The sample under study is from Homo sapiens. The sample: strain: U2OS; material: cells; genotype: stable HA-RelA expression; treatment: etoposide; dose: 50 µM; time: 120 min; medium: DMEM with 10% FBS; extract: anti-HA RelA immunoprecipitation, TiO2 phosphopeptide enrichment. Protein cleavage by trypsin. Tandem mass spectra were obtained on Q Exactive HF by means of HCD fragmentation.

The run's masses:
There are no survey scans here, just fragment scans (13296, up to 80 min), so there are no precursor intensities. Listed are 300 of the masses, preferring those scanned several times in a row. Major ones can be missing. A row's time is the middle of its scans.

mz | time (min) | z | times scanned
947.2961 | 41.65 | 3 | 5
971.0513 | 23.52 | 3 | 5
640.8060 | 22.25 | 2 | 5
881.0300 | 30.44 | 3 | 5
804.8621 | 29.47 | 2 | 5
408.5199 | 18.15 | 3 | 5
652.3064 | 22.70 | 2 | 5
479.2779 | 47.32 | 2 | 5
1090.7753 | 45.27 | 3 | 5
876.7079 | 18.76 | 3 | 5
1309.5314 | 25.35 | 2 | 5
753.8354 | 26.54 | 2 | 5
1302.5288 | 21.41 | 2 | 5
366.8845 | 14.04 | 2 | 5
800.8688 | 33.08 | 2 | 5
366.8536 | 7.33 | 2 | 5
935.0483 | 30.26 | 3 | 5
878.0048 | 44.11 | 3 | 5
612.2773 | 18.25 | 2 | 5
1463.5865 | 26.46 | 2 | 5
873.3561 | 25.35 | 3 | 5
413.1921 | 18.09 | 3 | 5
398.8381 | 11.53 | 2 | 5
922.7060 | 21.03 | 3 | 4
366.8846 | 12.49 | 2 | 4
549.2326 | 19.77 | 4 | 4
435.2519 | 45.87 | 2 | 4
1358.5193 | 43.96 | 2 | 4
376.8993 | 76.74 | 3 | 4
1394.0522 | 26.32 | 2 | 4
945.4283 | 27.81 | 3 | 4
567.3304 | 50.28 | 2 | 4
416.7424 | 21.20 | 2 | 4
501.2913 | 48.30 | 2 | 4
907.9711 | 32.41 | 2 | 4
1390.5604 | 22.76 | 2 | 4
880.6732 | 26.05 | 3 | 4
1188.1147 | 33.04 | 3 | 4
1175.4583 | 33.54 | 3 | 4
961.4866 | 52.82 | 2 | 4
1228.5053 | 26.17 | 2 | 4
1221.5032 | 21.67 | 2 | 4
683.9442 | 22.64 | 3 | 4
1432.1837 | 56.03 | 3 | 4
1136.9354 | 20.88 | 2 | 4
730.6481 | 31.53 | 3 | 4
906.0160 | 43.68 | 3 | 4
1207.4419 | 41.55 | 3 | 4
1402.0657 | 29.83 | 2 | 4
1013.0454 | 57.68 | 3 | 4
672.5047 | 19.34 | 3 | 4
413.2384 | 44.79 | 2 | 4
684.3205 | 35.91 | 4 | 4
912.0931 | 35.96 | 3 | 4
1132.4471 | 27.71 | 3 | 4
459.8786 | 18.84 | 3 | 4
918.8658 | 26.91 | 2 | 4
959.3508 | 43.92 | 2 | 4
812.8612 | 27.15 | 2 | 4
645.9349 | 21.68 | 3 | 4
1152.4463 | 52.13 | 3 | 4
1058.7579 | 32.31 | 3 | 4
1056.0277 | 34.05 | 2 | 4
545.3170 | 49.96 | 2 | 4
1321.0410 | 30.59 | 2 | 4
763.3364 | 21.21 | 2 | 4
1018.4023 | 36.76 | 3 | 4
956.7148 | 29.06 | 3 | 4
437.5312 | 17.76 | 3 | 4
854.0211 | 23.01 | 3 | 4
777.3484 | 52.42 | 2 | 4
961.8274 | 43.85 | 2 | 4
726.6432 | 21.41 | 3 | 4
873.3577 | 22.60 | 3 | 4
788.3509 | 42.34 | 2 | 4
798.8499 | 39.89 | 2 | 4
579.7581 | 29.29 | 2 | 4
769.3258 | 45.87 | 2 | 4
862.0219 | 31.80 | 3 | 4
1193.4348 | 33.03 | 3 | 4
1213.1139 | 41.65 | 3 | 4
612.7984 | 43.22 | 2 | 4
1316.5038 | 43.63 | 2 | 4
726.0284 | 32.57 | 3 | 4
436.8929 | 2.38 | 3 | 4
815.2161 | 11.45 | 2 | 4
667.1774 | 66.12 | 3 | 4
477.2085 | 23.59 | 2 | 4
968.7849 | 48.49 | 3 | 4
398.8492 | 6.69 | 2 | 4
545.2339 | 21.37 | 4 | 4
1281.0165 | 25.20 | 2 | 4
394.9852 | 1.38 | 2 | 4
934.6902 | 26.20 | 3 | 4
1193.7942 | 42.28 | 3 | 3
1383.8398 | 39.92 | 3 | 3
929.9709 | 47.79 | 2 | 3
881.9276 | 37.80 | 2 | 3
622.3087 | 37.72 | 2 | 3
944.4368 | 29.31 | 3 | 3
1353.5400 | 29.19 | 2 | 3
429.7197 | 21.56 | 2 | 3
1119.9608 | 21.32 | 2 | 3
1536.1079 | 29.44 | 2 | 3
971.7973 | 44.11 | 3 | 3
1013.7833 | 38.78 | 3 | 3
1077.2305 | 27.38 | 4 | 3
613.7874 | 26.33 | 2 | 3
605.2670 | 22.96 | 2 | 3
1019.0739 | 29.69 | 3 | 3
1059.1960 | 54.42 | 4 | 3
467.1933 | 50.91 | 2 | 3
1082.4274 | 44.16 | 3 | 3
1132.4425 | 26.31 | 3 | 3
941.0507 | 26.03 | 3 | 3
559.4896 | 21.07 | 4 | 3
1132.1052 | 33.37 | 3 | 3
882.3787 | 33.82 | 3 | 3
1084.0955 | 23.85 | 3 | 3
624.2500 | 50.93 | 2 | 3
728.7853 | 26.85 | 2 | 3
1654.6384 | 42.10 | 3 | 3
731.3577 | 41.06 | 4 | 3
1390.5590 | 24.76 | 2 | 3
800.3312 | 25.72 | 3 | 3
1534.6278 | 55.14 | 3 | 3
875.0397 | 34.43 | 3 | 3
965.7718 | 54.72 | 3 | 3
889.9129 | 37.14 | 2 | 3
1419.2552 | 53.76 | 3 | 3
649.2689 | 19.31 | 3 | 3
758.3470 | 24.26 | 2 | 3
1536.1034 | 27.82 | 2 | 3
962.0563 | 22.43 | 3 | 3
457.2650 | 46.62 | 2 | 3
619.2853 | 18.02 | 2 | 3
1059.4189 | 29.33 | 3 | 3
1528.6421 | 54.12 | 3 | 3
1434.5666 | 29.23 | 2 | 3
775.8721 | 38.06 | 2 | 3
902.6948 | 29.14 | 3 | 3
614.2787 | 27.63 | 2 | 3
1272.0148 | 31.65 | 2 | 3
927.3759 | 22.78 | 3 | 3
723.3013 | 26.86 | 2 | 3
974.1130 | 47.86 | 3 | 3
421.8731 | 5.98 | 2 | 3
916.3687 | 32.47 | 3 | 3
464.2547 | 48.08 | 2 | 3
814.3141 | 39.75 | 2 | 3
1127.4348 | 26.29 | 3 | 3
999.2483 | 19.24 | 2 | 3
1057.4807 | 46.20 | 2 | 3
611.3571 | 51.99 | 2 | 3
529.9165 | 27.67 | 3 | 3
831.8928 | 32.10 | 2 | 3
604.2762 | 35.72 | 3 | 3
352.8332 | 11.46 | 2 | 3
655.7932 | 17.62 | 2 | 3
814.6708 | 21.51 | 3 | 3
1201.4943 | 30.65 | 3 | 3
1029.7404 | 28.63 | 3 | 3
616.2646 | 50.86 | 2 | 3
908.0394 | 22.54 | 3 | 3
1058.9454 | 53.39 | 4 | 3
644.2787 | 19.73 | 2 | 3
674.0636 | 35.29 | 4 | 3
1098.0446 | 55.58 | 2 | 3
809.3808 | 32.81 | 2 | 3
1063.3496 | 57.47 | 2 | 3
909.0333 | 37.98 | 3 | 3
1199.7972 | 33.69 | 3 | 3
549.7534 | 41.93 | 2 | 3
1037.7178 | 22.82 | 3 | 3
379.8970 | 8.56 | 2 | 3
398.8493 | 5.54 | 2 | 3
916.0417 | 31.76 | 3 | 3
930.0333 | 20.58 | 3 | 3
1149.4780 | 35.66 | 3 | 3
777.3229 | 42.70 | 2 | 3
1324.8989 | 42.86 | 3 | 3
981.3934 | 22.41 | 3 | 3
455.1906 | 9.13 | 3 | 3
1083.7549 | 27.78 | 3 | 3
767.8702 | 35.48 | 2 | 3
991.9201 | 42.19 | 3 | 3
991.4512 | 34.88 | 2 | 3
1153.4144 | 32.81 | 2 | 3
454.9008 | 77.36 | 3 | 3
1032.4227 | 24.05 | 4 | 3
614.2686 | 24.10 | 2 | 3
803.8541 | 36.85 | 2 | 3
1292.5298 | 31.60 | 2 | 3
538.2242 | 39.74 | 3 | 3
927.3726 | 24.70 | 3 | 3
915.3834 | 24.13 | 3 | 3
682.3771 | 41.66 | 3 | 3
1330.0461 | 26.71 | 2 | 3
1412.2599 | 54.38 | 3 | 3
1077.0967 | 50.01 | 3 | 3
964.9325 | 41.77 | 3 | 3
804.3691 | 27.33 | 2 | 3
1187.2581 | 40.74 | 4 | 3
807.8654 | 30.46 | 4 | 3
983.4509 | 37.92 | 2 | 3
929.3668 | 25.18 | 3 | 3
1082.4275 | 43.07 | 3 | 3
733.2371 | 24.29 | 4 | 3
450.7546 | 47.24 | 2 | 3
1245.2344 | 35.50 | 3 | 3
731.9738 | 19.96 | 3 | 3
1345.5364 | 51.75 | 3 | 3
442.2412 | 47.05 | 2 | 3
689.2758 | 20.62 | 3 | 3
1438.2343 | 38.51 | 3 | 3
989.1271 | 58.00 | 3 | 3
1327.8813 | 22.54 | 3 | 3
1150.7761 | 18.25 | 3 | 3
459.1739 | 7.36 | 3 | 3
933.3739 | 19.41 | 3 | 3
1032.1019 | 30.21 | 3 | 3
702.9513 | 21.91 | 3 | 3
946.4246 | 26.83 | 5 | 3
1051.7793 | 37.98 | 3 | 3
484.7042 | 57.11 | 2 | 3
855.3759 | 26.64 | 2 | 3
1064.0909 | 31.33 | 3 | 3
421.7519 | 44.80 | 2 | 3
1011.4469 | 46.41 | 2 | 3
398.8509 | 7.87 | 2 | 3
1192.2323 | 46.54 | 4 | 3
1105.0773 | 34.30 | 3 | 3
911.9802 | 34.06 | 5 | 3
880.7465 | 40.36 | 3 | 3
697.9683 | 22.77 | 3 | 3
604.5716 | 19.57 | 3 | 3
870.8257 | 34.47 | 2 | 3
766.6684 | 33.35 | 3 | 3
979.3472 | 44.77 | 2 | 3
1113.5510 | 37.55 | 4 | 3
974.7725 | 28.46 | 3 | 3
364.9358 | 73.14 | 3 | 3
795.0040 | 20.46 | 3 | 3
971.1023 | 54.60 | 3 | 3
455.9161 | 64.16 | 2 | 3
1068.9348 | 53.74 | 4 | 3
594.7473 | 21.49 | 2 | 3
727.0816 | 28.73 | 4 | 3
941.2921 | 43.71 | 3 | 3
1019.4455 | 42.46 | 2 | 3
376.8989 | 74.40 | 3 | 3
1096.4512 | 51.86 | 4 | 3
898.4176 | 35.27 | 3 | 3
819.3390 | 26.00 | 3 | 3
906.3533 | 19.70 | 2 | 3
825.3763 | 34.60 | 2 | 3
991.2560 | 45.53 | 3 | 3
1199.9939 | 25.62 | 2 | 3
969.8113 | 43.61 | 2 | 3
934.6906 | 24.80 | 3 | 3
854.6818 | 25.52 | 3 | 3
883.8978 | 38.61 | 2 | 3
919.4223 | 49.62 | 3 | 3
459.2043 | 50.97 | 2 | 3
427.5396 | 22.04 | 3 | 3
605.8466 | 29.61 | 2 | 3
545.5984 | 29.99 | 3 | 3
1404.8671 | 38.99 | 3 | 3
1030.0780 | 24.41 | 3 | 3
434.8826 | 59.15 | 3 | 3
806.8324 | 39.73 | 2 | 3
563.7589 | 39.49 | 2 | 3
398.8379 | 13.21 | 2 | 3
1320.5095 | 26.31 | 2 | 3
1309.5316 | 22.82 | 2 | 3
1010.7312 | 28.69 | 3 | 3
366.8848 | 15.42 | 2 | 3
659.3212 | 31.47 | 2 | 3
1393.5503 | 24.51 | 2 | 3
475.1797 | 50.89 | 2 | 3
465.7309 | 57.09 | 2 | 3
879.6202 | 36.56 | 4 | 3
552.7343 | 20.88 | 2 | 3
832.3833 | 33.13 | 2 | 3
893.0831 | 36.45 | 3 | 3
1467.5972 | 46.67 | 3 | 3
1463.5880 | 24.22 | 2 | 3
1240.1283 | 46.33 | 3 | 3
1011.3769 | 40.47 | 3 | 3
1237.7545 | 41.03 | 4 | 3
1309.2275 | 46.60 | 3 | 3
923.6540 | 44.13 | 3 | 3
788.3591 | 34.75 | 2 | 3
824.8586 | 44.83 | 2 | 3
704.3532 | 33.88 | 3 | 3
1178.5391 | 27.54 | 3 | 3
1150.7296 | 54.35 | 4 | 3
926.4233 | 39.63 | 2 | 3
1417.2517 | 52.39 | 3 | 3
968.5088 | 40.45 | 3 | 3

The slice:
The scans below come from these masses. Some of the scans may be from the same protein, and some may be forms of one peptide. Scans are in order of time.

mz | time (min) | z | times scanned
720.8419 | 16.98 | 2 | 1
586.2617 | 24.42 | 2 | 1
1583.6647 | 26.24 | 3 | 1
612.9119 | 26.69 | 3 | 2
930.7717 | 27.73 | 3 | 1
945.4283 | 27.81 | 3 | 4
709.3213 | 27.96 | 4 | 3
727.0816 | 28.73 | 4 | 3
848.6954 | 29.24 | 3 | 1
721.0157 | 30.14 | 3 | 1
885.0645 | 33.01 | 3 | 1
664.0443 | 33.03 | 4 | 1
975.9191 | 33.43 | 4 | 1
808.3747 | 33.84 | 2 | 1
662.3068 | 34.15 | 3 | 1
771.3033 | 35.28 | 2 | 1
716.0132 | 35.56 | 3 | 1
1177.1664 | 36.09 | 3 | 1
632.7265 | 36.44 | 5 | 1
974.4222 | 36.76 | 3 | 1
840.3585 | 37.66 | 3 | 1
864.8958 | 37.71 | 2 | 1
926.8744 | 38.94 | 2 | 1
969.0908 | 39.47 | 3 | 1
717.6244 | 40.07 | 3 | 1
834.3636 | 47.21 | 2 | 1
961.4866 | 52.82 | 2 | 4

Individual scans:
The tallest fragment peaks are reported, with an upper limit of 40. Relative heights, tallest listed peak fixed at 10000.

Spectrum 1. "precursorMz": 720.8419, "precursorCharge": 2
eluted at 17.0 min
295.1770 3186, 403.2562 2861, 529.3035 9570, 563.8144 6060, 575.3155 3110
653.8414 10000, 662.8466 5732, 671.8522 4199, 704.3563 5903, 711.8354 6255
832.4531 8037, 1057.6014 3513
Identified fragments:
575.3155 y5
704.3563 y6
832.4531 y7
1057.6014 y9
529.3035 y9++
563.8144 y10-H3PO4++
671.8522 prec-H3PO4++
711.8354 prec-H2O++
Candidates:
1) ESS(ph)PKKEETVAR	highly likely, 90%

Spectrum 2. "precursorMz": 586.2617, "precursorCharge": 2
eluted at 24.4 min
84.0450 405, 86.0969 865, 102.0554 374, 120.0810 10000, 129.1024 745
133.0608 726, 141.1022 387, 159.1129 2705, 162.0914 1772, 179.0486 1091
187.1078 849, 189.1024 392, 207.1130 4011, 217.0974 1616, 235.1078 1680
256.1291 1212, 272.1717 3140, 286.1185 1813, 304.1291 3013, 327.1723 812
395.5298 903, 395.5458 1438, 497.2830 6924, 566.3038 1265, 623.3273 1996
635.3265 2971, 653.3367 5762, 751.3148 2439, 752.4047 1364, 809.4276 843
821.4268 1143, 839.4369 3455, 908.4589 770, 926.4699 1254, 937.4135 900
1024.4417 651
Identified fragments:
272.1717 y2
497.2830 y4
751.3148 y6
937.4135 y8
1024.4417 y9
235.1078 b2
566.3038 y5-H3PO4
653.3367 y6-H3PO4
327.1723 y6-H3PO4++
752.4047 y7-H3PO4
839.4369 y8-H3PO4
926.4699 y9-H3PO4
217.0974 b2-H2O
304.1291 b3-H2O
207.1130 a2
159.1129 internal SV-CO
187.1078 internal SV
84.0450 imm Q-NH3
120.0810 imm F
Candidates:
1) FSSVSS(ph)PQPR	almost certain, 98%

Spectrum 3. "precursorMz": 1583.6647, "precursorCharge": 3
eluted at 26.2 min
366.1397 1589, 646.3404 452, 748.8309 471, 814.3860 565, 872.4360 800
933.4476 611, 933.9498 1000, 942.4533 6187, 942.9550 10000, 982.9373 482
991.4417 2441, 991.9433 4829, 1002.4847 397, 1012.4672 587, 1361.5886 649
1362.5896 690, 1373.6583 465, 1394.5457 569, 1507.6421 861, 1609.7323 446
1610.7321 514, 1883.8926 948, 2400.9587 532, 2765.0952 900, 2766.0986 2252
Identified fragments: nothing assigned
Candidates: unknown

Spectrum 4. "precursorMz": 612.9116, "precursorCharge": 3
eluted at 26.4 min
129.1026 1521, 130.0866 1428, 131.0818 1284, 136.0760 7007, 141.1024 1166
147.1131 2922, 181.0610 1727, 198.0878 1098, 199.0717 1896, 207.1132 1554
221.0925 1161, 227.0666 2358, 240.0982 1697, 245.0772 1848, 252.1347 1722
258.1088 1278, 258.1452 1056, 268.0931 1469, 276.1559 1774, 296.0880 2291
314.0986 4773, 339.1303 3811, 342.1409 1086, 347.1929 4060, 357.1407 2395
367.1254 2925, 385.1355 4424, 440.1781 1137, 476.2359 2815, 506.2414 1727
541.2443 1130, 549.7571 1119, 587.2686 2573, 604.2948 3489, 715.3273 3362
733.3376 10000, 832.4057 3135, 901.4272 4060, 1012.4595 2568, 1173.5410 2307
Identified fragments:
147.1131 y1
276.1559 y2
347.1929 y3
476.2359 y4
604.2948 y5
733.3376 y6
832.4057 y7
245.0772 b2
129.1026 y1-H2O
130.0866 y1-NH3
258.1452 y2-H2O
587.2686 y5-NH3
715.3273 y6-H2O
901.4272 y8-H3PO4
1173.5410 y11-H3PO4
227.0666 b2-H2O
314.0986 b3-H2O
385.1355 b4-H2O
221.0925 internal YG
240.0982 internal EQ-H2O
258.1088 internal EQ
136.0760 imm Y
Candidates:
1) EDSAYGSQS(ph)VEQEAEK	more likely than not, 70%
2) EDSAYGS(ph)QSVEQEAEK	less likely, 20%
3) EDS(ph)AYGSQSVEQEAEK	less likely, 5%

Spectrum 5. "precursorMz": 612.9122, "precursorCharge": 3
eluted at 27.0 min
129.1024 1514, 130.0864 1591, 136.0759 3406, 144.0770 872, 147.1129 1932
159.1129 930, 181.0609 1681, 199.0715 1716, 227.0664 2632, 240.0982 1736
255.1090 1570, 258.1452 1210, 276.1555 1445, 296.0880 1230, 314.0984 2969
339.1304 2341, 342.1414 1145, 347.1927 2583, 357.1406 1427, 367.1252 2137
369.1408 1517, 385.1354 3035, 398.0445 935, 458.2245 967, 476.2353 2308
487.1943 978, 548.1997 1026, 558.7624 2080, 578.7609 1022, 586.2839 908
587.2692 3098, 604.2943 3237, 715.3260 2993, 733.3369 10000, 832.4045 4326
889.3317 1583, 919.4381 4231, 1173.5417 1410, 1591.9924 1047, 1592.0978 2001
Identified fragments:
147.1129 y1
276.1555 y2
347.1927 y3
476.2353 y4
604.2943 y5
733.3369 y6
832.4045 y7
919.4381 y8
129.1024 y1-H2O
130.0864 y1-NH3
258.1452 y2-H2O
458.2245 y4-H2O
586.2839 y5-H2O
587.2692 y5-NH3
715.3260 y6-H2O
558.7624 y10-H3PO4++
1173.5417 y11-H3PO4
227.0664 b2-H2O
314.0984 b3-H2O
385.1354 b4-H2O
548.1997 b5-H2O
136.0759 imm Y
Candidates:
1) EDSAYGS(ph)QSVEQEAEK	more likely than not, 75%
2) EDS(ph)AYGSQSVEQEAEK	less likely, 20%

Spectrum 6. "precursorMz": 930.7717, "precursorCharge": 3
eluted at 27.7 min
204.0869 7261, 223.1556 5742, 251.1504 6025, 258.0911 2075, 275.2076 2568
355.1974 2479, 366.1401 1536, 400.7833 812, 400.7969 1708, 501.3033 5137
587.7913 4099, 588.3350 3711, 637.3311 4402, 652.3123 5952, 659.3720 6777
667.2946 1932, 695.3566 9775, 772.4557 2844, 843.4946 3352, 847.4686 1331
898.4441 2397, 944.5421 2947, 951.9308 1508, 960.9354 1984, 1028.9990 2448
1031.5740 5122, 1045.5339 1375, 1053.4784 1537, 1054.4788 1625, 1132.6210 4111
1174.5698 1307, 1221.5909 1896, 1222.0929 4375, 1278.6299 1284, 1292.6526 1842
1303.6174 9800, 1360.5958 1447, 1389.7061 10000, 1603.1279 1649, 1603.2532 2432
Identified fragments:
275.2076 y2
501.3033 y4
588.3350 y5
659.3720 y6
772.4557 y7
843.4946 y8
944.5421 y9
1031.5740 y10
1132.6210 y11
1292.6526 y12
1389.7061 y13
695.3566 y13++
251.1504 b2
637.3311 b5
847.4686 b7
1221.5909 y22-H3PO4++
1045.5339 b9-H3PO4
1174.5698 b10-H3PO4
587.7913 b10-H3PO4++
1303.6174 b11-H3PO4
652.3123 b11-H3PO4++
960.9354 b17-H3PO4++
223.1556 a2
258.0911 internal PC(cam)
355.1974 internal PEK
1222.0929 y22-H3PO4++ 13C
Candidates:
1) HIKEEPLS(ph)EEEPC(cam)TSTAIASPEKK	almost certain, 99%

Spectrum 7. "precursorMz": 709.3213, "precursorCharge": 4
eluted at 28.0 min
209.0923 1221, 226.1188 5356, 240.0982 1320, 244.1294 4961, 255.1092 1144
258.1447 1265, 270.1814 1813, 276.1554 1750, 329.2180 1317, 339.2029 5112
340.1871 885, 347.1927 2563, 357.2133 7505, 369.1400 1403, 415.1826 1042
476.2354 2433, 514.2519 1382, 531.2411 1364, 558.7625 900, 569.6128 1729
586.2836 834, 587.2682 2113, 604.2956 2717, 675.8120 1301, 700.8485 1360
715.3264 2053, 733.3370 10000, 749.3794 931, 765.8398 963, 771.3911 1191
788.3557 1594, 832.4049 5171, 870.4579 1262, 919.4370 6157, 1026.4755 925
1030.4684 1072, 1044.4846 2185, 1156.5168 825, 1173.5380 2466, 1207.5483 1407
Identified fragments:
276.1554 y2
347.1927 y3
476.2354 y4
604.2956 y5
733.3370 y6
832.4049 y7
919.4370 y8
244.1294 b2
357.2133 b3
771.3911 b7
870.4579 b8
700.8485 b13++
258.1447 y2-H2O
586.2836 y5-H2O
587.2682 y5-NH3
715.3264 y6-H2O
1030.4684 y9-NH3
558.7625 y10-H3PO4++
1173.5380 y11-H3PO4
226.1188 b2-H2O
339.2029 b3-H2O
340.1871 b3-NH3
329.2180 a3
415.1826 internal PSTE
514.2519 internal PSTEV
Candidates:
1) DKLPSTEVKEDSAYGS(ph)QSVEQEAEK	highly likely, 85%
2) DKLPSTEVKEDS(ph)AYGSQSVEQEAEK	less likely, 5%
3) DKLPSTEVKEDSAY(ph)GSQSVEQEAEK	less likely, 5%

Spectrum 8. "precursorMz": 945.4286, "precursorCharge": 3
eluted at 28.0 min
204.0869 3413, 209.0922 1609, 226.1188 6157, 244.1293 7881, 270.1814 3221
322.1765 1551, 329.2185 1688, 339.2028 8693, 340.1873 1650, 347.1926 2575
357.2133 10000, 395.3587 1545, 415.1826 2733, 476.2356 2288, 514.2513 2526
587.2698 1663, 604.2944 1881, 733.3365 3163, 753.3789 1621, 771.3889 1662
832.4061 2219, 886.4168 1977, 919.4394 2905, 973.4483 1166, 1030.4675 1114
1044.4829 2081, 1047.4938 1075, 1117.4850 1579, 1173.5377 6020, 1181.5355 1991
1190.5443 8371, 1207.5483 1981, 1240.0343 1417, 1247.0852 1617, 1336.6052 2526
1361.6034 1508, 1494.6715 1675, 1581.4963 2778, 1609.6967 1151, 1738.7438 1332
The same neutral mass as scan 7, at another charge and at about the same time. Recurring here: that scan's b3, b7, y3, y4, y5, y6, y7 and y8.
Identified fragments:
347.1926 y3
476.2356 y4
604.2944 y5
733.3365 y6
832.4061 y7
919.4394 y8
1047.4938 y9
244.1293 b2
357.2133 b3
771.3889 b7
587.2698 y5-NH3
1030.4675 y9-NH3
1173.5377 y11-H3PO4
1336.6052 y12-H3PO4
1494.6715 y14-H3PO4
1609.6967 y15-H3PO4
1738.7438 y16-H3PO4
1190.5443 y22-H3PO4++
1247.0852 y23-H3PO4++
226.1188 b2-H2O
339.2028 b3-H2O
340.1873 b3-NH3
753.3789 b7-H2O
329.2185 a3
415.1826 internal PSTE
514.2513 internal PSTEV
Candidates:
1) DKLPSTEVKEDSAYGS(ph)QSVEQEAEK	almost certain, 98%

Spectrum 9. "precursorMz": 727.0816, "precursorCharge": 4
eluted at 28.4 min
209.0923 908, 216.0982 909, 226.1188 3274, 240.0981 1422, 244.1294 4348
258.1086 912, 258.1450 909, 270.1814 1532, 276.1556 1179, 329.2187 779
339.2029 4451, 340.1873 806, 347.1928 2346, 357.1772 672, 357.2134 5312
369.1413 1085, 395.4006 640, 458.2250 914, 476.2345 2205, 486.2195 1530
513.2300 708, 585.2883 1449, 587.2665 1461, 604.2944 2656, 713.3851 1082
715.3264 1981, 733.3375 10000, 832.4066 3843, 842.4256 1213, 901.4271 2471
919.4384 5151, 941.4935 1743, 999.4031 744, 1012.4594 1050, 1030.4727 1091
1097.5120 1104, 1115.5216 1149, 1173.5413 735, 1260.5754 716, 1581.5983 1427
Identified fragments:
276.1556 y2
347.1928 y3
476.2345 y4
604.2944 y5
733.3375 y6
832.4066 y7
919.4384 y8
244.1294 b2
357.2134 b3
713.3851 b7
842.4256 b8
941.4935 b9
258.1450 y2-H2O
458.2250 y4-H2O
587.2665 y5-NH3
715.3264 y6-H2O
901.4271 y8-H2O
1030.4727 y9-NH3
1173.5413 y11-H2O
226.1188 b2-H2O
339.2029 b3-H2O
340.1873 b3-NH3
329.2187 a3
216.0982 internal SQ
240.0981 internal EQ-H2O
258.1086 internal EQ
357.1772 internal VEQ
486.2195 internal VEQE
585.2883 internal PSTAEV
Candidates:
1) DKLPSTAEVKEDS(ph)AYGSQSVEQEAEK	more likely than not, 70%
2) DKLPSTAEVKEDSAYGS(ph)QSVEQEAEK	less likely, 15%

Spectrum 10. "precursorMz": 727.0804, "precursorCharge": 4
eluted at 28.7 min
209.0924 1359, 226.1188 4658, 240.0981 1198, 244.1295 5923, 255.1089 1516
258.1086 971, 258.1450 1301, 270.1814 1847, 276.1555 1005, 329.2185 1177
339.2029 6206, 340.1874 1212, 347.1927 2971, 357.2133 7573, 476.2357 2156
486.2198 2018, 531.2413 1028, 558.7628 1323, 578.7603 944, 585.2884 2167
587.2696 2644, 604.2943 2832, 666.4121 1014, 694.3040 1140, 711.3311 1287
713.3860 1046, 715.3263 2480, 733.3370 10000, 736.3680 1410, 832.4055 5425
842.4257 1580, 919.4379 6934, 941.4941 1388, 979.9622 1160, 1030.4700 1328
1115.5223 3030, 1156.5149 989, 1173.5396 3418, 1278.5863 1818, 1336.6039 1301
Identified fragments:
276.1555 y2
347.1927 y3
476.2357 y4
604.2943 y5
733.3370 y6
832.4055 y7
919.4379 y8
244.1295 b2
357.2133 b3
713.3860 b7
842.4257 b8
941.4941 b9
736.3680 b14++
258.1450 y2-H2O
587.2696 y5-NH3
715.3263 y6-H2O
1030.4700 y9-NH3
558.7628 y10-H3PO4++
1173.5396 y11-H3PO4
1336.6039 y12-H3PO4
226.1188 b2-H2O
339.2029 b3-H2O
340.1874 b3-NH3
329.2185 a3
240.0981 internal EQ-H2O
258.1086 internal EQ
486.2198 internal VEQE
585.2884 internal PSTAEV
Candidates:
1) DKLPSTAEVKEDSAYGS(ph)QSVEQEAEK	highly likely, 95%

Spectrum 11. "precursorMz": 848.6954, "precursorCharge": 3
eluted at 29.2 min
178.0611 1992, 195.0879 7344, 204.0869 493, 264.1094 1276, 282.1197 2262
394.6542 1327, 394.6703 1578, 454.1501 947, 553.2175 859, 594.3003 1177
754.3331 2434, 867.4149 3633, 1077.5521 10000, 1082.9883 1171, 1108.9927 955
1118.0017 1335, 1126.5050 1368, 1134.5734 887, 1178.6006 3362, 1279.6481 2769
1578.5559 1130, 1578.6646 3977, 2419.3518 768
Identified fragments:
594.3003 y5
754.3331 y6
867.4149 y7
1077.5521 y9
1178.6006 y10
1279.6481 y11
195.0879 b2
282.1197 b3
1082.9883 y19-H3PO4++
1126.5050 y20-H3PO4++
264.1094 b3-H2O
Candidates:
1) GHSTGYES(ph)DNHTTPILC(cam)GAQYR	more likely than not, 70%
2) GHST(ph)GYESDNHTTPILC(cam)GAQYR	less likely, 15%

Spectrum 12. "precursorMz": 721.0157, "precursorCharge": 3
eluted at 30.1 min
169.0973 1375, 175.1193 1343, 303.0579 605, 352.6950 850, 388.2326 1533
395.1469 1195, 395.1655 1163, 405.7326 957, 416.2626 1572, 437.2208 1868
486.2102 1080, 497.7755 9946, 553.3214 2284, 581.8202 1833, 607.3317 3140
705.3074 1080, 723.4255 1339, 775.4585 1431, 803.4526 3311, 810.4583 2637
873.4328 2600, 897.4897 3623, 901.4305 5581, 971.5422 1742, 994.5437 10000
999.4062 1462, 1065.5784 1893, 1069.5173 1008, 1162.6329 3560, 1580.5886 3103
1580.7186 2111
Identified fragments:
175.1193 y1
416.2626 y4
553.3214 y5
723.4255 y7
810.4583 y8
405.7326 y8++
897.4897 y9
994.5437 y10
497.7755 y10++
1065.5784 y11
1162.6329 y12
581.8202 y12++
999.4062 b9
705.3074 b7-H3PO4
901.4305 b9-H3PO4
1069.5173 b11-H3PO4
169.0973 internal PA
395.1469 internal RAS(ph)
Candidates:
1) ALS(ph)GRAS(ph)PVPAPSSGLHAAVR	almost certain, 99%

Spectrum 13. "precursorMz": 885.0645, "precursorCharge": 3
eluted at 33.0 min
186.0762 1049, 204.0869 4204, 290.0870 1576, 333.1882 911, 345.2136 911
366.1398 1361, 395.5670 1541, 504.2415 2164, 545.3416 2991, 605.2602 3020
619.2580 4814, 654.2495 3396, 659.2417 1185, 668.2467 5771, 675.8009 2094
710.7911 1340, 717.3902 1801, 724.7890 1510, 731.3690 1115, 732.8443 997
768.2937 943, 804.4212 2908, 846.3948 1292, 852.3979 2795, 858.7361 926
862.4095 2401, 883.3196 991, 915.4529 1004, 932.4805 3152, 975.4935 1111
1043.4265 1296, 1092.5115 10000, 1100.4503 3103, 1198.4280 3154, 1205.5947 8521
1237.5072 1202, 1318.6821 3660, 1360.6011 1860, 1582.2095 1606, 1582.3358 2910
Identified fragments:
333.1882 y3
545.3416 y5
717.3902 y7
804.4212 y8
932.4805 y9
1092.5115 y10
1205.5947 y11
1318.6821 y12
768.2937 b6
883.3196 b7
1198.4280 b10
668.2467 b11++
724.7890 b12++
915.4529 y9-NH3
1043.4265 b9-H3PO4
1100.4503 b10-H3PO4
1237.5072 b11-H3PO4
619.2580 b11-H3PO4++
659.2417 b11-H2O++
675.8009 b12-H3PO4++
852.3979 prec-H3PO4+++
Candidates:
1) TRS(ph)VEDDEEGHLIC(cam)QSGDVLSAR	more likely than not, 75%
2) T(ph)RSVEDDEEGHLIC(cam)QSGDVLSAR	less likely, 10%

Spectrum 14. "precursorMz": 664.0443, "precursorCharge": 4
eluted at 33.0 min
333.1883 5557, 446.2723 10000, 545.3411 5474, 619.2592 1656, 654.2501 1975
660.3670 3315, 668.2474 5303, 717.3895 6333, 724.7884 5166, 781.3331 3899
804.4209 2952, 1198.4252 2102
Identified fragments:
333.1883 y3
446.2723 y4
545.3411 y5
660.3670 y6
717.3895 y7
804.4209 y8
1198.4252 b10
668.2474 b11++
724.7884 b12++
781.3331 b13++
619.2592 b11-H3PO4++
Candidates:
1) TRS(ph)VEDDEEGHLIC(cam)QSGDVLSAR	more likely than not, 75%
2) T(ph)RSVEDDEEGHLIC(cam)QSGDVLSAR	less likely, 15%

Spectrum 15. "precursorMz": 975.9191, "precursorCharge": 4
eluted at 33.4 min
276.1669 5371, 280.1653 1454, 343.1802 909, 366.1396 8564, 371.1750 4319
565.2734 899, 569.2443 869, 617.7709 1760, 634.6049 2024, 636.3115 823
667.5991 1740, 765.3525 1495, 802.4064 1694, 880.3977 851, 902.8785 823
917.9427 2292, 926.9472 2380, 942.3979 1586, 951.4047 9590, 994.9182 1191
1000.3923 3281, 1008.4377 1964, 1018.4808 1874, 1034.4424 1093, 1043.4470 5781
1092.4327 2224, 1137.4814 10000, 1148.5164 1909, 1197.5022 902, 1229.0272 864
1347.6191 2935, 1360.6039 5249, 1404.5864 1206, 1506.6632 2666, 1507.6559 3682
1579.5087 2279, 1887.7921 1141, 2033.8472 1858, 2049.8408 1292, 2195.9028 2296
Identified fragments:
276.1669 y2
802.4064 y7
1018.4808 y9
1000.3923 y18++
1092.4327 y20++
1197.5022 y22++
565.2734 b6
636.3115 b7
765.3525 b8
1008.4377 b10
1137.4814 b11
569.2443 b11++
617.7709 b12++
1347.6191 b13
1507.6559 b14
1404.5864 y13-H3PO4
902.8785 y17-H3PO4++
994.9182 y19-H3PO4++
1043.4470 y20-H3PO4++
1148.5164 y22-H3PO4++
371.1750 internal PLC(cam)
Candidates:
1) AGADIHAENEEPLC(cam)PLPSPPTSDSDS(ph)DSEGPEKDTR	about even, 45%
2) AGADIHAENEEPLC(cam)PLPSPPTSDS(ph)DSDSEGPEKDTR	less likely, 35%
3) AGADIHAENEEPLC(cam)PLPSPPTS(ph)DSDSDSEGPEKDTR	less likely, 5%

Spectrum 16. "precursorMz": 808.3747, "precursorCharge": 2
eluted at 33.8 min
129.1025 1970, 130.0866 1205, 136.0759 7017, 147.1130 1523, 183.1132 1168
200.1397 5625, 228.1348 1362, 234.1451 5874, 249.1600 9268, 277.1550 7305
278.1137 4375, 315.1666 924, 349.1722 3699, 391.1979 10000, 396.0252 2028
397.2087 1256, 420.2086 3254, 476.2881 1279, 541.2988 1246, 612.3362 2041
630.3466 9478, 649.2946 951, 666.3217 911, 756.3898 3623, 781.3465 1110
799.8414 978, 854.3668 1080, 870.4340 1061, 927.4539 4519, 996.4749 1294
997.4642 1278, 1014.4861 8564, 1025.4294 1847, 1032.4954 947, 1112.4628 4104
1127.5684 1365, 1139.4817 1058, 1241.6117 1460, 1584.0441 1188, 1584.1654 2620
Identified fragments:
147.1130 y1
234.1451 y2
349.1722 y3
420.2086 y4
630.3466 y6
854.3668 y8
1025.4294 y10
1112.4628 y11
277.1550 b2
391.1979 b3
129.1025 y1-H2O
130.0866 y1-NH3
612.3362 y6-H2O
756.3898 y8-H3PO4
870.4340 y9-H3PO4
927.4539 y10-H3PO4
1014.4861 y11-H3PO4
1127.5684 y12-H3PO4
1241.6117 y13-H3PO4
249.1600 a2
200.1397 internal NI-CO
228.1348 internal NI
278.1137 internal YN
315.1666 internal NIS
397.2087 internal PLAD
136.0759 imm Y
Candidates:
1) IYNISGNGS(ph)PLADSK	almost certain, 99%

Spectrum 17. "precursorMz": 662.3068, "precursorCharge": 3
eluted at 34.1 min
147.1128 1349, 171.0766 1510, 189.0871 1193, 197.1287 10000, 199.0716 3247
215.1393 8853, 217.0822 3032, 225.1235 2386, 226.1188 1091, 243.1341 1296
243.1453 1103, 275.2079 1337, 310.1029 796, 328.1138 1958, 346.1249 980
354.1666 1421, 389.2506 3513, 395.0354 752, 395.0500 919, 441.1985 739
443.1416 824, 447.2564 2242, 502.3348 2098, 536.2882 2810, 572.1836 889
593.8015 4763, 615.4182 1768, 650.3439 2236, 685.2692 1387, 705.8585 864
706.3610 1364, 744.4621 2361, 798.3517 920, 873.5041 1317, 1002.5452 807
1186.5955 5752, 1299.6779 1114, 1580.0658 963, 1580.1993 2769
Identified fragments:
147.1128 y1
275.2079 y2
389.2506 y3
502.3348 y4
615.4182 y5
744.4621 y6
873.5041 y7
1002.5452 y8
243.1341 b2
536.2882 y9-H3PO4++
1186.5955 y10-H3PO4
593.8015 y10-H3PO4++
1299.6779 y11-H3PO4
650.3439 y11-H3PO4++
225.1235 b2-H2O
354.1666 b3-H2O
441.1985 b4-H2O
798.3517 b7-H2O
215.1393 a2
189.0871 internal ES-CO
199.0716 internal ES-H2O
217.0822 internal ES
243.1453 internal NK
328.1138 internal ESE-H2O
346.1249 internal ESE
Candidates:
1) EIESEIDS(ph)EEELINKK	almost certain, 99%

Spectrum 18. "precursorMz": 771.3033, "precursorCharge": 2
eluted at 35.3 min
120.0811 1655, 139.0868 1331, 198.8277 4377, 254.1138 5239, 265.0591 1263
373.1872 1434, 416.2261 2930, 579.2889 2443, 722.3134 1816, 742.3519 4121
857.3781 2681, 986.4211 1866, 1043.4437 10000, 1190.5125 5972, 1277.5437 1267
Identified fragments:
416.2261 y4
579.2889 y5
742.3519 y6
857.3781 y7
986.4211 y8
1043.4437 y9
1190.5125 y10
1277.5437 y11
265.0591 b2
254.1138 b3-H3PO4
722.3134 prec-H3PO4++
120.0811 imm F
Candidates:
1) S(ph)PSFGEDYYGPSR	almost certain, 99%

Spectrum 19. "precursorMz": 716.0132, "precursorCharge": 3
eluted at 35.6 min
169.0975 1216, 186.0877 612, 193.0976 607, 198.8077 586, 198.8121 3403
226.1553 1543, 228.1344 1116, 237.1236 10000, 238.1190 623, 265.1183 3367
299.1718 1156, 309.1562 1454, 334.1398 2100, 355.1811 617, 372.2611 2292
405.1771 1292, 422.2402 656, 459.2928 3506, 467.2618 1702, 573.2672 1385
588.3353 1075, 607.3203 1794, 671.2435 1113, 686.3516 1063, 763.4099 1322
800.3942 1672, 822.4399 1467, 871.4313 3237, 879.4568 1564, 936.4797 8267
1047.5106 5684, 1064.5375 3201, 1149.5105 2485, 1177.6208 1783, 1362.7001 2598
Identified fragments:
372.2611 y3
459.2928 y4
588.3353 y5
822.4399 y7
879.4568 y8
936.4797 y9
1064.5375 y10
1177.6208 y11
1362.7001 y13
265.1183 b2
671.2435 b6
1047.5106 y10-NH3
334.1398 b3-H3PO4
405.1771 b4-H3PO4
573.2672 b6-H3PO4
686.3516 b7-H3PO4
800.3942 b8-H3PO4
871.4313 b9-H3PO4
237.1236 a2
169.0975 internal AP
186.0877 internal NA
226.1553 internal PK
228.1344 internal IN
299.1718 internal AIN
467.2618 internal PAINA
Candidates:
1) TYS(ph)APAINAIQGGSFESPKK	almost certain, 98%

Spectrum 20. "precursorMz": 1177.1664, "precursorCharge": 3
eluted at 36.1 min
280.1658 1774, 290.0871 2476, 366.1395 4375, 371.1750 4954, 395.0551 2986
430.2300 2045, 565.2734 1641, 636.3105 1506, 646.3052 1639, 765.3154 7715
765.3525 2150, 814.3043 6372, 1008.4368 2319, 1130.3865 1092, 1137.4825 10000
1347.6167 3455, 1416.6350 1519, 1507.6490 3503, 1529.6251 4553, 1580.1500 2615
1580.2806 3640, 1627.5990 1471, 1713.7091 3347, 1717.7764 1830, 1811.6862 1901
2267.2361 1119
Identified fragments:
430.2300 y4
646.3052 y6
1130.3865 y10
1627.5990 y15
814.3043 y15++
1811.6862 y17
565.2734 b6
636.3105 b7
765.3525 b8
1008.4368 b10
1137.4825 b11
1347.6167 b13
1507.6490 b14
1717.7764 b16
1529.6251 y15-H3PO4
765.3154 y15-H3PO4++
1713.7091 y17-H3PO4
371.1750 internal PLC(cam)
Candidates:
1) AGADIHAENEEPLC(cam)PLPSPPTSDSDS(ph)DSEGPEK at M+1	about even, 40%
2) AGADIHAENEEPLC(cam)PLPSPPTSDS(ph)DSDSEGPEK at M+1	about even, 40%

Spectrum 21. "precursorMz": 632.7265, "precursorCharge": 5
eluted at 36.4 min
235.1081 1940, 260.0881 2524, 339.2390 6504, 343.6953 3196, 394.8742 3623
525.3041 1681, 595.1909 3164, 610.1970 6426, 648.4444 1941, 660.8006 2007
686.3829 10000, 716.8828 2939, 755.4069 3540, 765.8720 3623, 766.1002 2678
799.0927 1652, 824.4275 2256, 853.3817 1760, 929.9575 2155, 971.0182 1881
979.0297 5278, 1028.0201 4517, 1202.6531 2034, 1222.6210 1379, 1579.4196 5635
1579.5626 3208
Identified fragments:
686.3829 y7
343.6953 y7++
853.3817 y8
660.8006 y12++
765.8720 y14++
929.9575 y17++
1028.0201 y19++
755.4069 y8-H3PO4
1222.6210 y12-H3PO4
716.8828 y14-H3PO4++
824.4275 y16-H3PO4++
979.0297 b19-H2O++
235.1081 internal SF
260.0881 internal SDG
339.2390 internal PLK
525.3041 internal PVISQ
648.4444 internal PLKPVI
Candidates:
1) ASDGSFSLPLKPVISQPIHDSKS(ph)PGASNLK at M+2	about even, 60%

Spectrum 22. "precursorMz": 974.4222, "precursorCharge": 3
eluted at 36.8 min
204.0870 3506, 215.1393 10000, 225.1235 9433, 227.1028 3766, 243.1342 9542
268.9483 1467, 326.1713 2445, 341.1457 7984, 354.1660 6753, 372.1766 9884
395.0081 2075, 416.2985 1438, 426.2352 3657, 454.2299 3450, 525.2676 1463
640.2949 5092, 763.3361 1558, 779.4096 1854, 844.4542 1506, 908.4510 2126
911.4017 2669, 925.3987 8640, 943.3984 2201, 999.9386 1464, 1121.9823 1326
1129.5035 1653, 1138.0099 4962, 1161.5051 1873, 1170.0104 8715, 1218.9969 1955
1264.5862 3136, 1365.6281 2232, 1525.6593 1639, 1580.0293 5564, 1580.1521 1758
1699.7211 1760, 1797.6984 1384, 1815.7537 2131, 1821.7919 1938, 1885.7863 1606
Identified fragments:
416.2985 y3
779.4096 y6
908.4510 y7
1797.6984 y15
1218.9969 y21++
243.1342 b2
372.1766 b3
844.4542 y7-CH4SO
1264.5862 y11-H3PO4
1365.6281 y12-H3PO4
1525.6593 y13-H3PO4
763.3361 y13-H3PO4++
1699.7211 y15-H3PO4
1885.7863 y17-H3PO4
943.3984 y17-H3PO4++
999.9386 y18-H3PO4++
1170.0104 y21-H3PO4++
225.1235 b2-H2O
354.1660 b3-H2O
215.1393 a2
227.1028 internal PE
341.1457 internal PEN
454.2299 internal LPEN
525.2676 internal PENIA
640.2949 internal PENIAD
Candidates:
1) ELELPENIADSSC(cam)TGS(ph)TEESEM(ox)LKR	more likely than not, 65%
2) ELELPENIADSSC(cam)TGST(ph)EESEM(ox)LKR	less likely, 30%

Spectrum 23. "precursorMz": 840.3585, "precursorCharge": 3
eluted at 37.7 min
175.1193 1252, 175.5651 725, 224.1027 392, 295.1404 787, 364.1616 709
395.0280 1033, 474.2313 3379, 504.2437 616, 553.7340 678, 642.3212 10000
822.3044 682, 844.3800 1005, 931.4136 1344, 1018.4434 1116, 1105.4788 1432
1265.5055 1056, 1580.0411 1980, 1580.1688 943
Identified fragments:
175.1193 y1
474.2313 y4
642.3212 y6
844.3800 y8
931.4136 y9
1018.4434 y10
1105.4788 y11
1265.5055 y12
224.1027 b3-H3PO4
295.1404 b4-H3PO4
822.3044 b9-H2O
Candidates:
1) S(ph)PGASVSSSLTSLC(cam)SSSSDPAPSDR	about even, 60%
2) SPGASVS(ph)SSLTSLC(cam)SSSSDPAPSDR	less likely, 10%
3) SPGAS(ph)VSSSLTSLC(cam)SSSSDPAPSDR	less likely, 5%

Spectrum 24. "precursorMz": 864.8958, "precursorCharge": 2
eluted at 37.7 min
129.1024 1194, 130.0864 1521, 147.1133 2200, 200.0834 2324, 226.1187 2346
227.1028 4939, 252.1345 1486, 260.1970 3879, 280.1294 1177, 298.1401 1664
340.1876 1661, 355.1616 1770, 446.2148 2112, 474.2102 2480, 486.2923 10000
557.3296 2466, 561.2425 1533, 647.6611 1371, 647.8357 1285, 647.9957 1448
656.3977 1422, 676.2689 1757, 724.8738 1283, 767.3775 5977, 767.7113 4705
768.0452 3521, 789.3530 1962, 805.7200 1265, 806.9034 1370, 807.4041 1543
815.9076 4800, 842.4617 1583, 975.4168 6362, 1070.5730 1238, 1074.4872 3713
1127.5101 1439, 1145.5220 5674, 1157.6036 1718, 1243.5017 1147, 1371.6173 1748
Identified fragments:
147.1133 y1
260.1970 y2
486.2923 y4
557.3296 y5
656.3977 y6
842.4617 y8
1070.5730 y10
1157.6036 y11
647.8357 y12++
724.8738 y14++
1243.5017 b12
129.1024 y1-H2O
130.0864 y1-NH3
280.1294 b3-H3PO4
474.2102 b5-H3PO4
561.2425 b6-H3PO4
676.2689 b7-H3PO4
789.3530 b8-H3PO4
975.4168 b10-H3PO4
1074.4872 b11-H3PO4
1145.5220 b12-H3PO4
1371.6173 b14-H3PO4
815.9076 prec-H3PO4++
227.1028 internal PE
298.1401 internal APE
340.1876 internal PEI
Candidates:
1) (ac)-AS(ph)PGHSDLGEVAPEIK	almost certain, 99%

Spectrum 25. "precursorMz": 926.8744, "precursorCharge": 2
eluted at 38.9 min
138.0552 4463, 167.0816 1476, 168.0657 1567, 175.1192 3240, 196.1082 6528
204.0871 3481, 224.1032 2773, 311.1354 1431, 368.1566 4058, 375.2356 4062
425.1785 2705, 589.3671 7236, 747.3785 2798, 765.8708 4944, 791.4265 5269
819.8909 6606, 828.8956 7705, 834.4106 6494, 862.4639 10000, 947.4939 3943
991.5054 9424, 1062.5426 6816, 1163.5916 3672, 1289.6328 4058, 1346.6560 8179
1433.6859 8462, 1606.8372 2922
Identified fragments:
175.1192 y1
375.2356 y3
589.3671 y5
791.4265 y7
862.4639 y8
991.5054 y9
1062.5426 y10
1163.5916 y11
1289.6328 y13-H3PO4
1346.6560 y14-H3PO4
1433.6859 y15-H3PO4
765.8708 y16-H3PO4++
224.1032 b3-H3PO4
311.1354 b4-H3PO4
368.1566 b5-H3PO4
425.1785 b6-H3PO4
Candidates:
1) GS(ph)PSGGS(ph)TAEASDTLSIR	almost certain, 98%

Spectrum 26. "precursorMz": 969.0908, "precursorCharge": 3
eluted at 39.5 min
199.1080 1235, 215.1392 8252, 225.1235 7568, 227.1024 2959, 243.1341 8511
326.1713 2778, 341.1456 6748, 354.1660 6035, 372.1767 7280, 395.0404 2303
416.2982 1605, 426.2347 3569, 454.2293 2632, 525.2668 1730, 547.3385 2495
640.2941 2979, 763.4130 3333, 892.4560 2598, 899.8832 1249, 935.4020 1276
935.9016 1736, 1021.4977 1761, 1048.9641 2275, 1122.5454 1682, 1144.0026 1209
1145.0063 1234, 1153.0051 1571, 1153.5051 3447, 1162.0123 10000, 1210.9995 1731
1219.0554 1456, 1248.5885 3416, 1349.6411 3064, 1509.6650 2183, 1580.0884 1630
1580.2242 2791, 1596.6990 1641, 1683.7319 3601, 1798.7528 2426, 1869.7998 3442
Identified fragments:
416.2982 y3
547.3385 y4
763.4130 y6
892.4560 y7
1021.4977 y8
1122.5454 y9
1210.9995 y21++
243.1341 b2
372.1767 b3
1248.5885 y11-H3PO4
1349.6411 y12-H3PO4
1509.6650 y13-H3PO4
1596.6990 y14-H3PO4
1683.7319 y15-H3PO4
1798.7528 y16-H3PO4
899.8832 y16-H3PO4++
1869.7998 y17-H3PO4
935.4020 y17-H3PO4++
1048.9641 y19-H3PO4++
1162.0123 y21-H3PO4++
225.1235 b2-H2O
354.1660 b3-H2O
215.1392 a2
199.1080 internal PE-CO
227.1024 internal PE
341.1456 internal PEN
454.2293 internal LPEN
525.2668 internal PENIA
640.2941 internal PENIAD
935.9016 y17-H3PO4++ 13C
Candidates:
1) ELELPENIADSSC(cam)TGS(ph)TEESEMLKR	highly likely, 90%
2) ELELPENIADSSC(cam)T(ph)GSTEESEMLKR	less likely, 5%

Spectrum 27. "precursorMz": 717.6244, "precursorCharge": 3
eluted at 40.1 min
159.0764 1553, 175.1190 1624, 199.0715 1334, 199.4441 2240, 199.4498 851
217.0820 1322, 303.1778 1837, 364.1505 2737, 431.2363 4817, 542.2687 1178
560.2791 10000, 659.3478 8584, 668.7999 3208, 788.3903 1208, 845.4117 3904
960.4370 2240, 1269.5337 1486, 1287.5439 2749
Identified fragments:
175.1190 y1
303.1778 y2
431.2363 y3
560.2791 y4
659.3478 y5
788.3903 y6
845.4117 y7
960.4370 y8
159.0764 b2
542.2687 y4-H2O
1287.5439 y11-H3PO4
199.0715 internal SE-H2O
217.0820 internal SE
364.1505 internal SEF
Candidates:
1) ASMSEFLES(ph)EDGEVEQQR	about even, 60%
2) ASMS(ph)EFLESEDGEVEQQR	less likely, 35%

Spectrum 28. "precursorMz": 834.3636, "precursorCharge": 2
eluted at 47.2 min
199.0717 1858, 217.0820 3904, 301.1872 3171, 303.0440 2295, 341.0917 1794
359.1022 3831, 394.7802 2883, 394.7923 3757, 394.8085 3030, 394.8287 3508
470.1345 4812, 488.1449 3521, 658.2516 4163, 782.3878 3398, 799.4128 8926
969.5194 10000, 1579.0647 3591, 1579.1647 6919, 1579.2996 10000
Identified fragments:
301.1872 y3
359.1022 b3
488.1449 b4
658.2516 b6
799.4128 y8-H3PO4
969.5194 y10-H3PO4
341.0917 b3-H2O
470.1345 b4-H2O
199.0717 internal SE-H2O
217.0820 internal SE
Candidates:
1) (pyro)-QC(cam)SELGIC(cam)AVS(ph)VGPK	highly likely, 90%

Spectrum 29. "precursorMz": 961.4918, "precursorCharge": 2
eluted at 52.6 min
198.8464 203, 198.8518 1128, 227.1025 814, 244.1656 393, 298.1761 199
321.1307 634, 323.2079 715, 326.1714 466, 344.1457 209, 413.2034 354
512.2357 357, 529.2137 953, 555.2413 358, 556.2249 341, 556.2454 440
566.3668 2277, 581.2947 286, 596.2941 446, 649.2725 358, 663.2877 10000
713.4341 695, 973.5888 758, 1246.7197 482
Identified fragments: nothing assigned
Candidates: unknown

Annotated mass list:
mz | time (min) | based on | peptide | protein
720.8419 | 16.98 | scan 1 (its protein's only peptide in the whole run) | ESS(ph)PKKEETVAR | MSL1 (rests on one peptide)
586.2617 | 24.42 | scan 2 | FSSVSS(ph)PQPR | NHSL3
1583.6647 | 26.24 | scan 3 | unassigned | -
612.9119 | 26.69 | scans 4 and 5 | EDSAYGS(ph)QSVEQEAEK (site uncertain) | NFKB2
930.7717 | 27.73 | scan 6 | HIKEEPLS(ph)EEEPC(cam)TSTAIASPEKK | NOP58
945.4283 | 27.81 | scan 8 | DKLPSTEVKEDSAYGS(ph)QSVEQEAEK | a variant or close relative of NFKB2
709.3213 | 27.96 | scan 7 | DKLPSTEVKEDSAYGS(ph)QSVEQEAEK (site uncertain) | a variant or close relative of NFKB2
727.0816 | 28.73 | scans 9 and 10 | DKLPSTAEVKEDSAYGS(ph)QSVEQEAEK | NFKB2
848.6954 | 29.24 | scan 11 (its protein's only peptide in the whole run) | GHSTGYES(ph)DNHTTPILC(cam)GAQYR (site uncertain) | WT1 (rests on one peptide)
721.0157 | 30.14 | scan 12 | ALS(ph)GRAS(ph)PVPAPSSGLHAAVR | NHSL3
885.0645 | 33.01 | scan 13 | TRS(ph)VEDDEEGHLIC(cam)QSGDVLSAR (site uncertain) | CLK1
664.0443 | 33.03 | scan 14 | TRS(ph)VEDDEEGHLIC(cam)QSGDVLSAR (site uncertain) | CLK1
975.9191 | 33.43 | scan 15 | AGADIHAENEEPLC(cam)PLPSPPTSDSDS(ph)DSEGPEKDTR (site uncertain) | NFKB2
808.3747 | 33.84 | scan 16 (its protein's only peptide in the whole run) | IYNISGNGS(ph)PLADSK | CDCA8 (rests on one peptide)
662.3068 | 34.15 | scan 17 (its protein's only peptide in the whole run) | EIESEIDS(ph)EEELINKK | MCM6 (rests on one peptide)
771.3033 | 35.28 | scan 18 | S(ph)PSFGEDYYGPSR | CLK3
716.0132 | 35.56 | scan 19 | TYS(ph)APAINAIQGGSFESPKK | OSBPL3
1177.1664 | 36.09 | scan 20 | AGADIHAENEEPLC(cam)PLPSPPTSDSDS(ph)DSEGPEK at M+1 (site uncertain) | NFKB2
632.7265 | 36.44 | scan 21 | ASDGSFSLPLKPVISQPIHDSKS(ph)PGASNLK at M+2 (uncertain) | NFKB2, if the peptide is right
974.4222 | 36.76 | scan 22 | ELELPENIADSSC(cam)TGS(ph)TEESEM(ox)LKR (site uncertain) | MAP3K8
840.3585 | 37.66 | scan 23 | S(ph)PGASVSSSLTSLC(cam)SSSSDPAPSDR (uncertain) | NHSL3, if the peptide is right
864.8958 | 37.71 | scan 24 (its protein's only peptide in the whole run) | (ac)-AS(ph)PGHSDLGEVAPEIK | URGCP (rests on one peptide)
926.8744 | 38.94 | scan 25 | GS(ph)PSGGS(ph)TAEASDTLSIR | NHSL3
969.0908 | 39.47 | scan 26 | ELELPENIADSSC(cam)TGS(ph)TEESEMLKR (site uncertain) | MAP3K8
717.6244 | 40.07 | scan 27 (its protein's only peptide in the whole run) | ASMSEFLES(ph)EDGEVEQQR (site uncertain) | SUZ12 (rests on one peptide)
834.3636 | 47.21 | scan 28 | (pyro)-QC(cam)SELGIC(cam)AVS(ph)VGPK | NFKB2
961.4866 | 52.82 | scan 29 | unassigned | -

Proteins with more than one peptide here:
- Scans 2, 12 and 25: 3 peptides of NHS-like protein 3 (NHSL3, Q9P206). These scans cover residues 337-346, 403-420 and 856-876 of its 1035 residues. Scan 23 may belong here too.
- Scans 4, 5, 7, 8, 9, 10, 15, 20 and 28: 6 peptides of Nuclear factor NF-kappa-B p100 subunit (NFKB2, Q00653) or of its close relatives. Scan 21 may belong here too.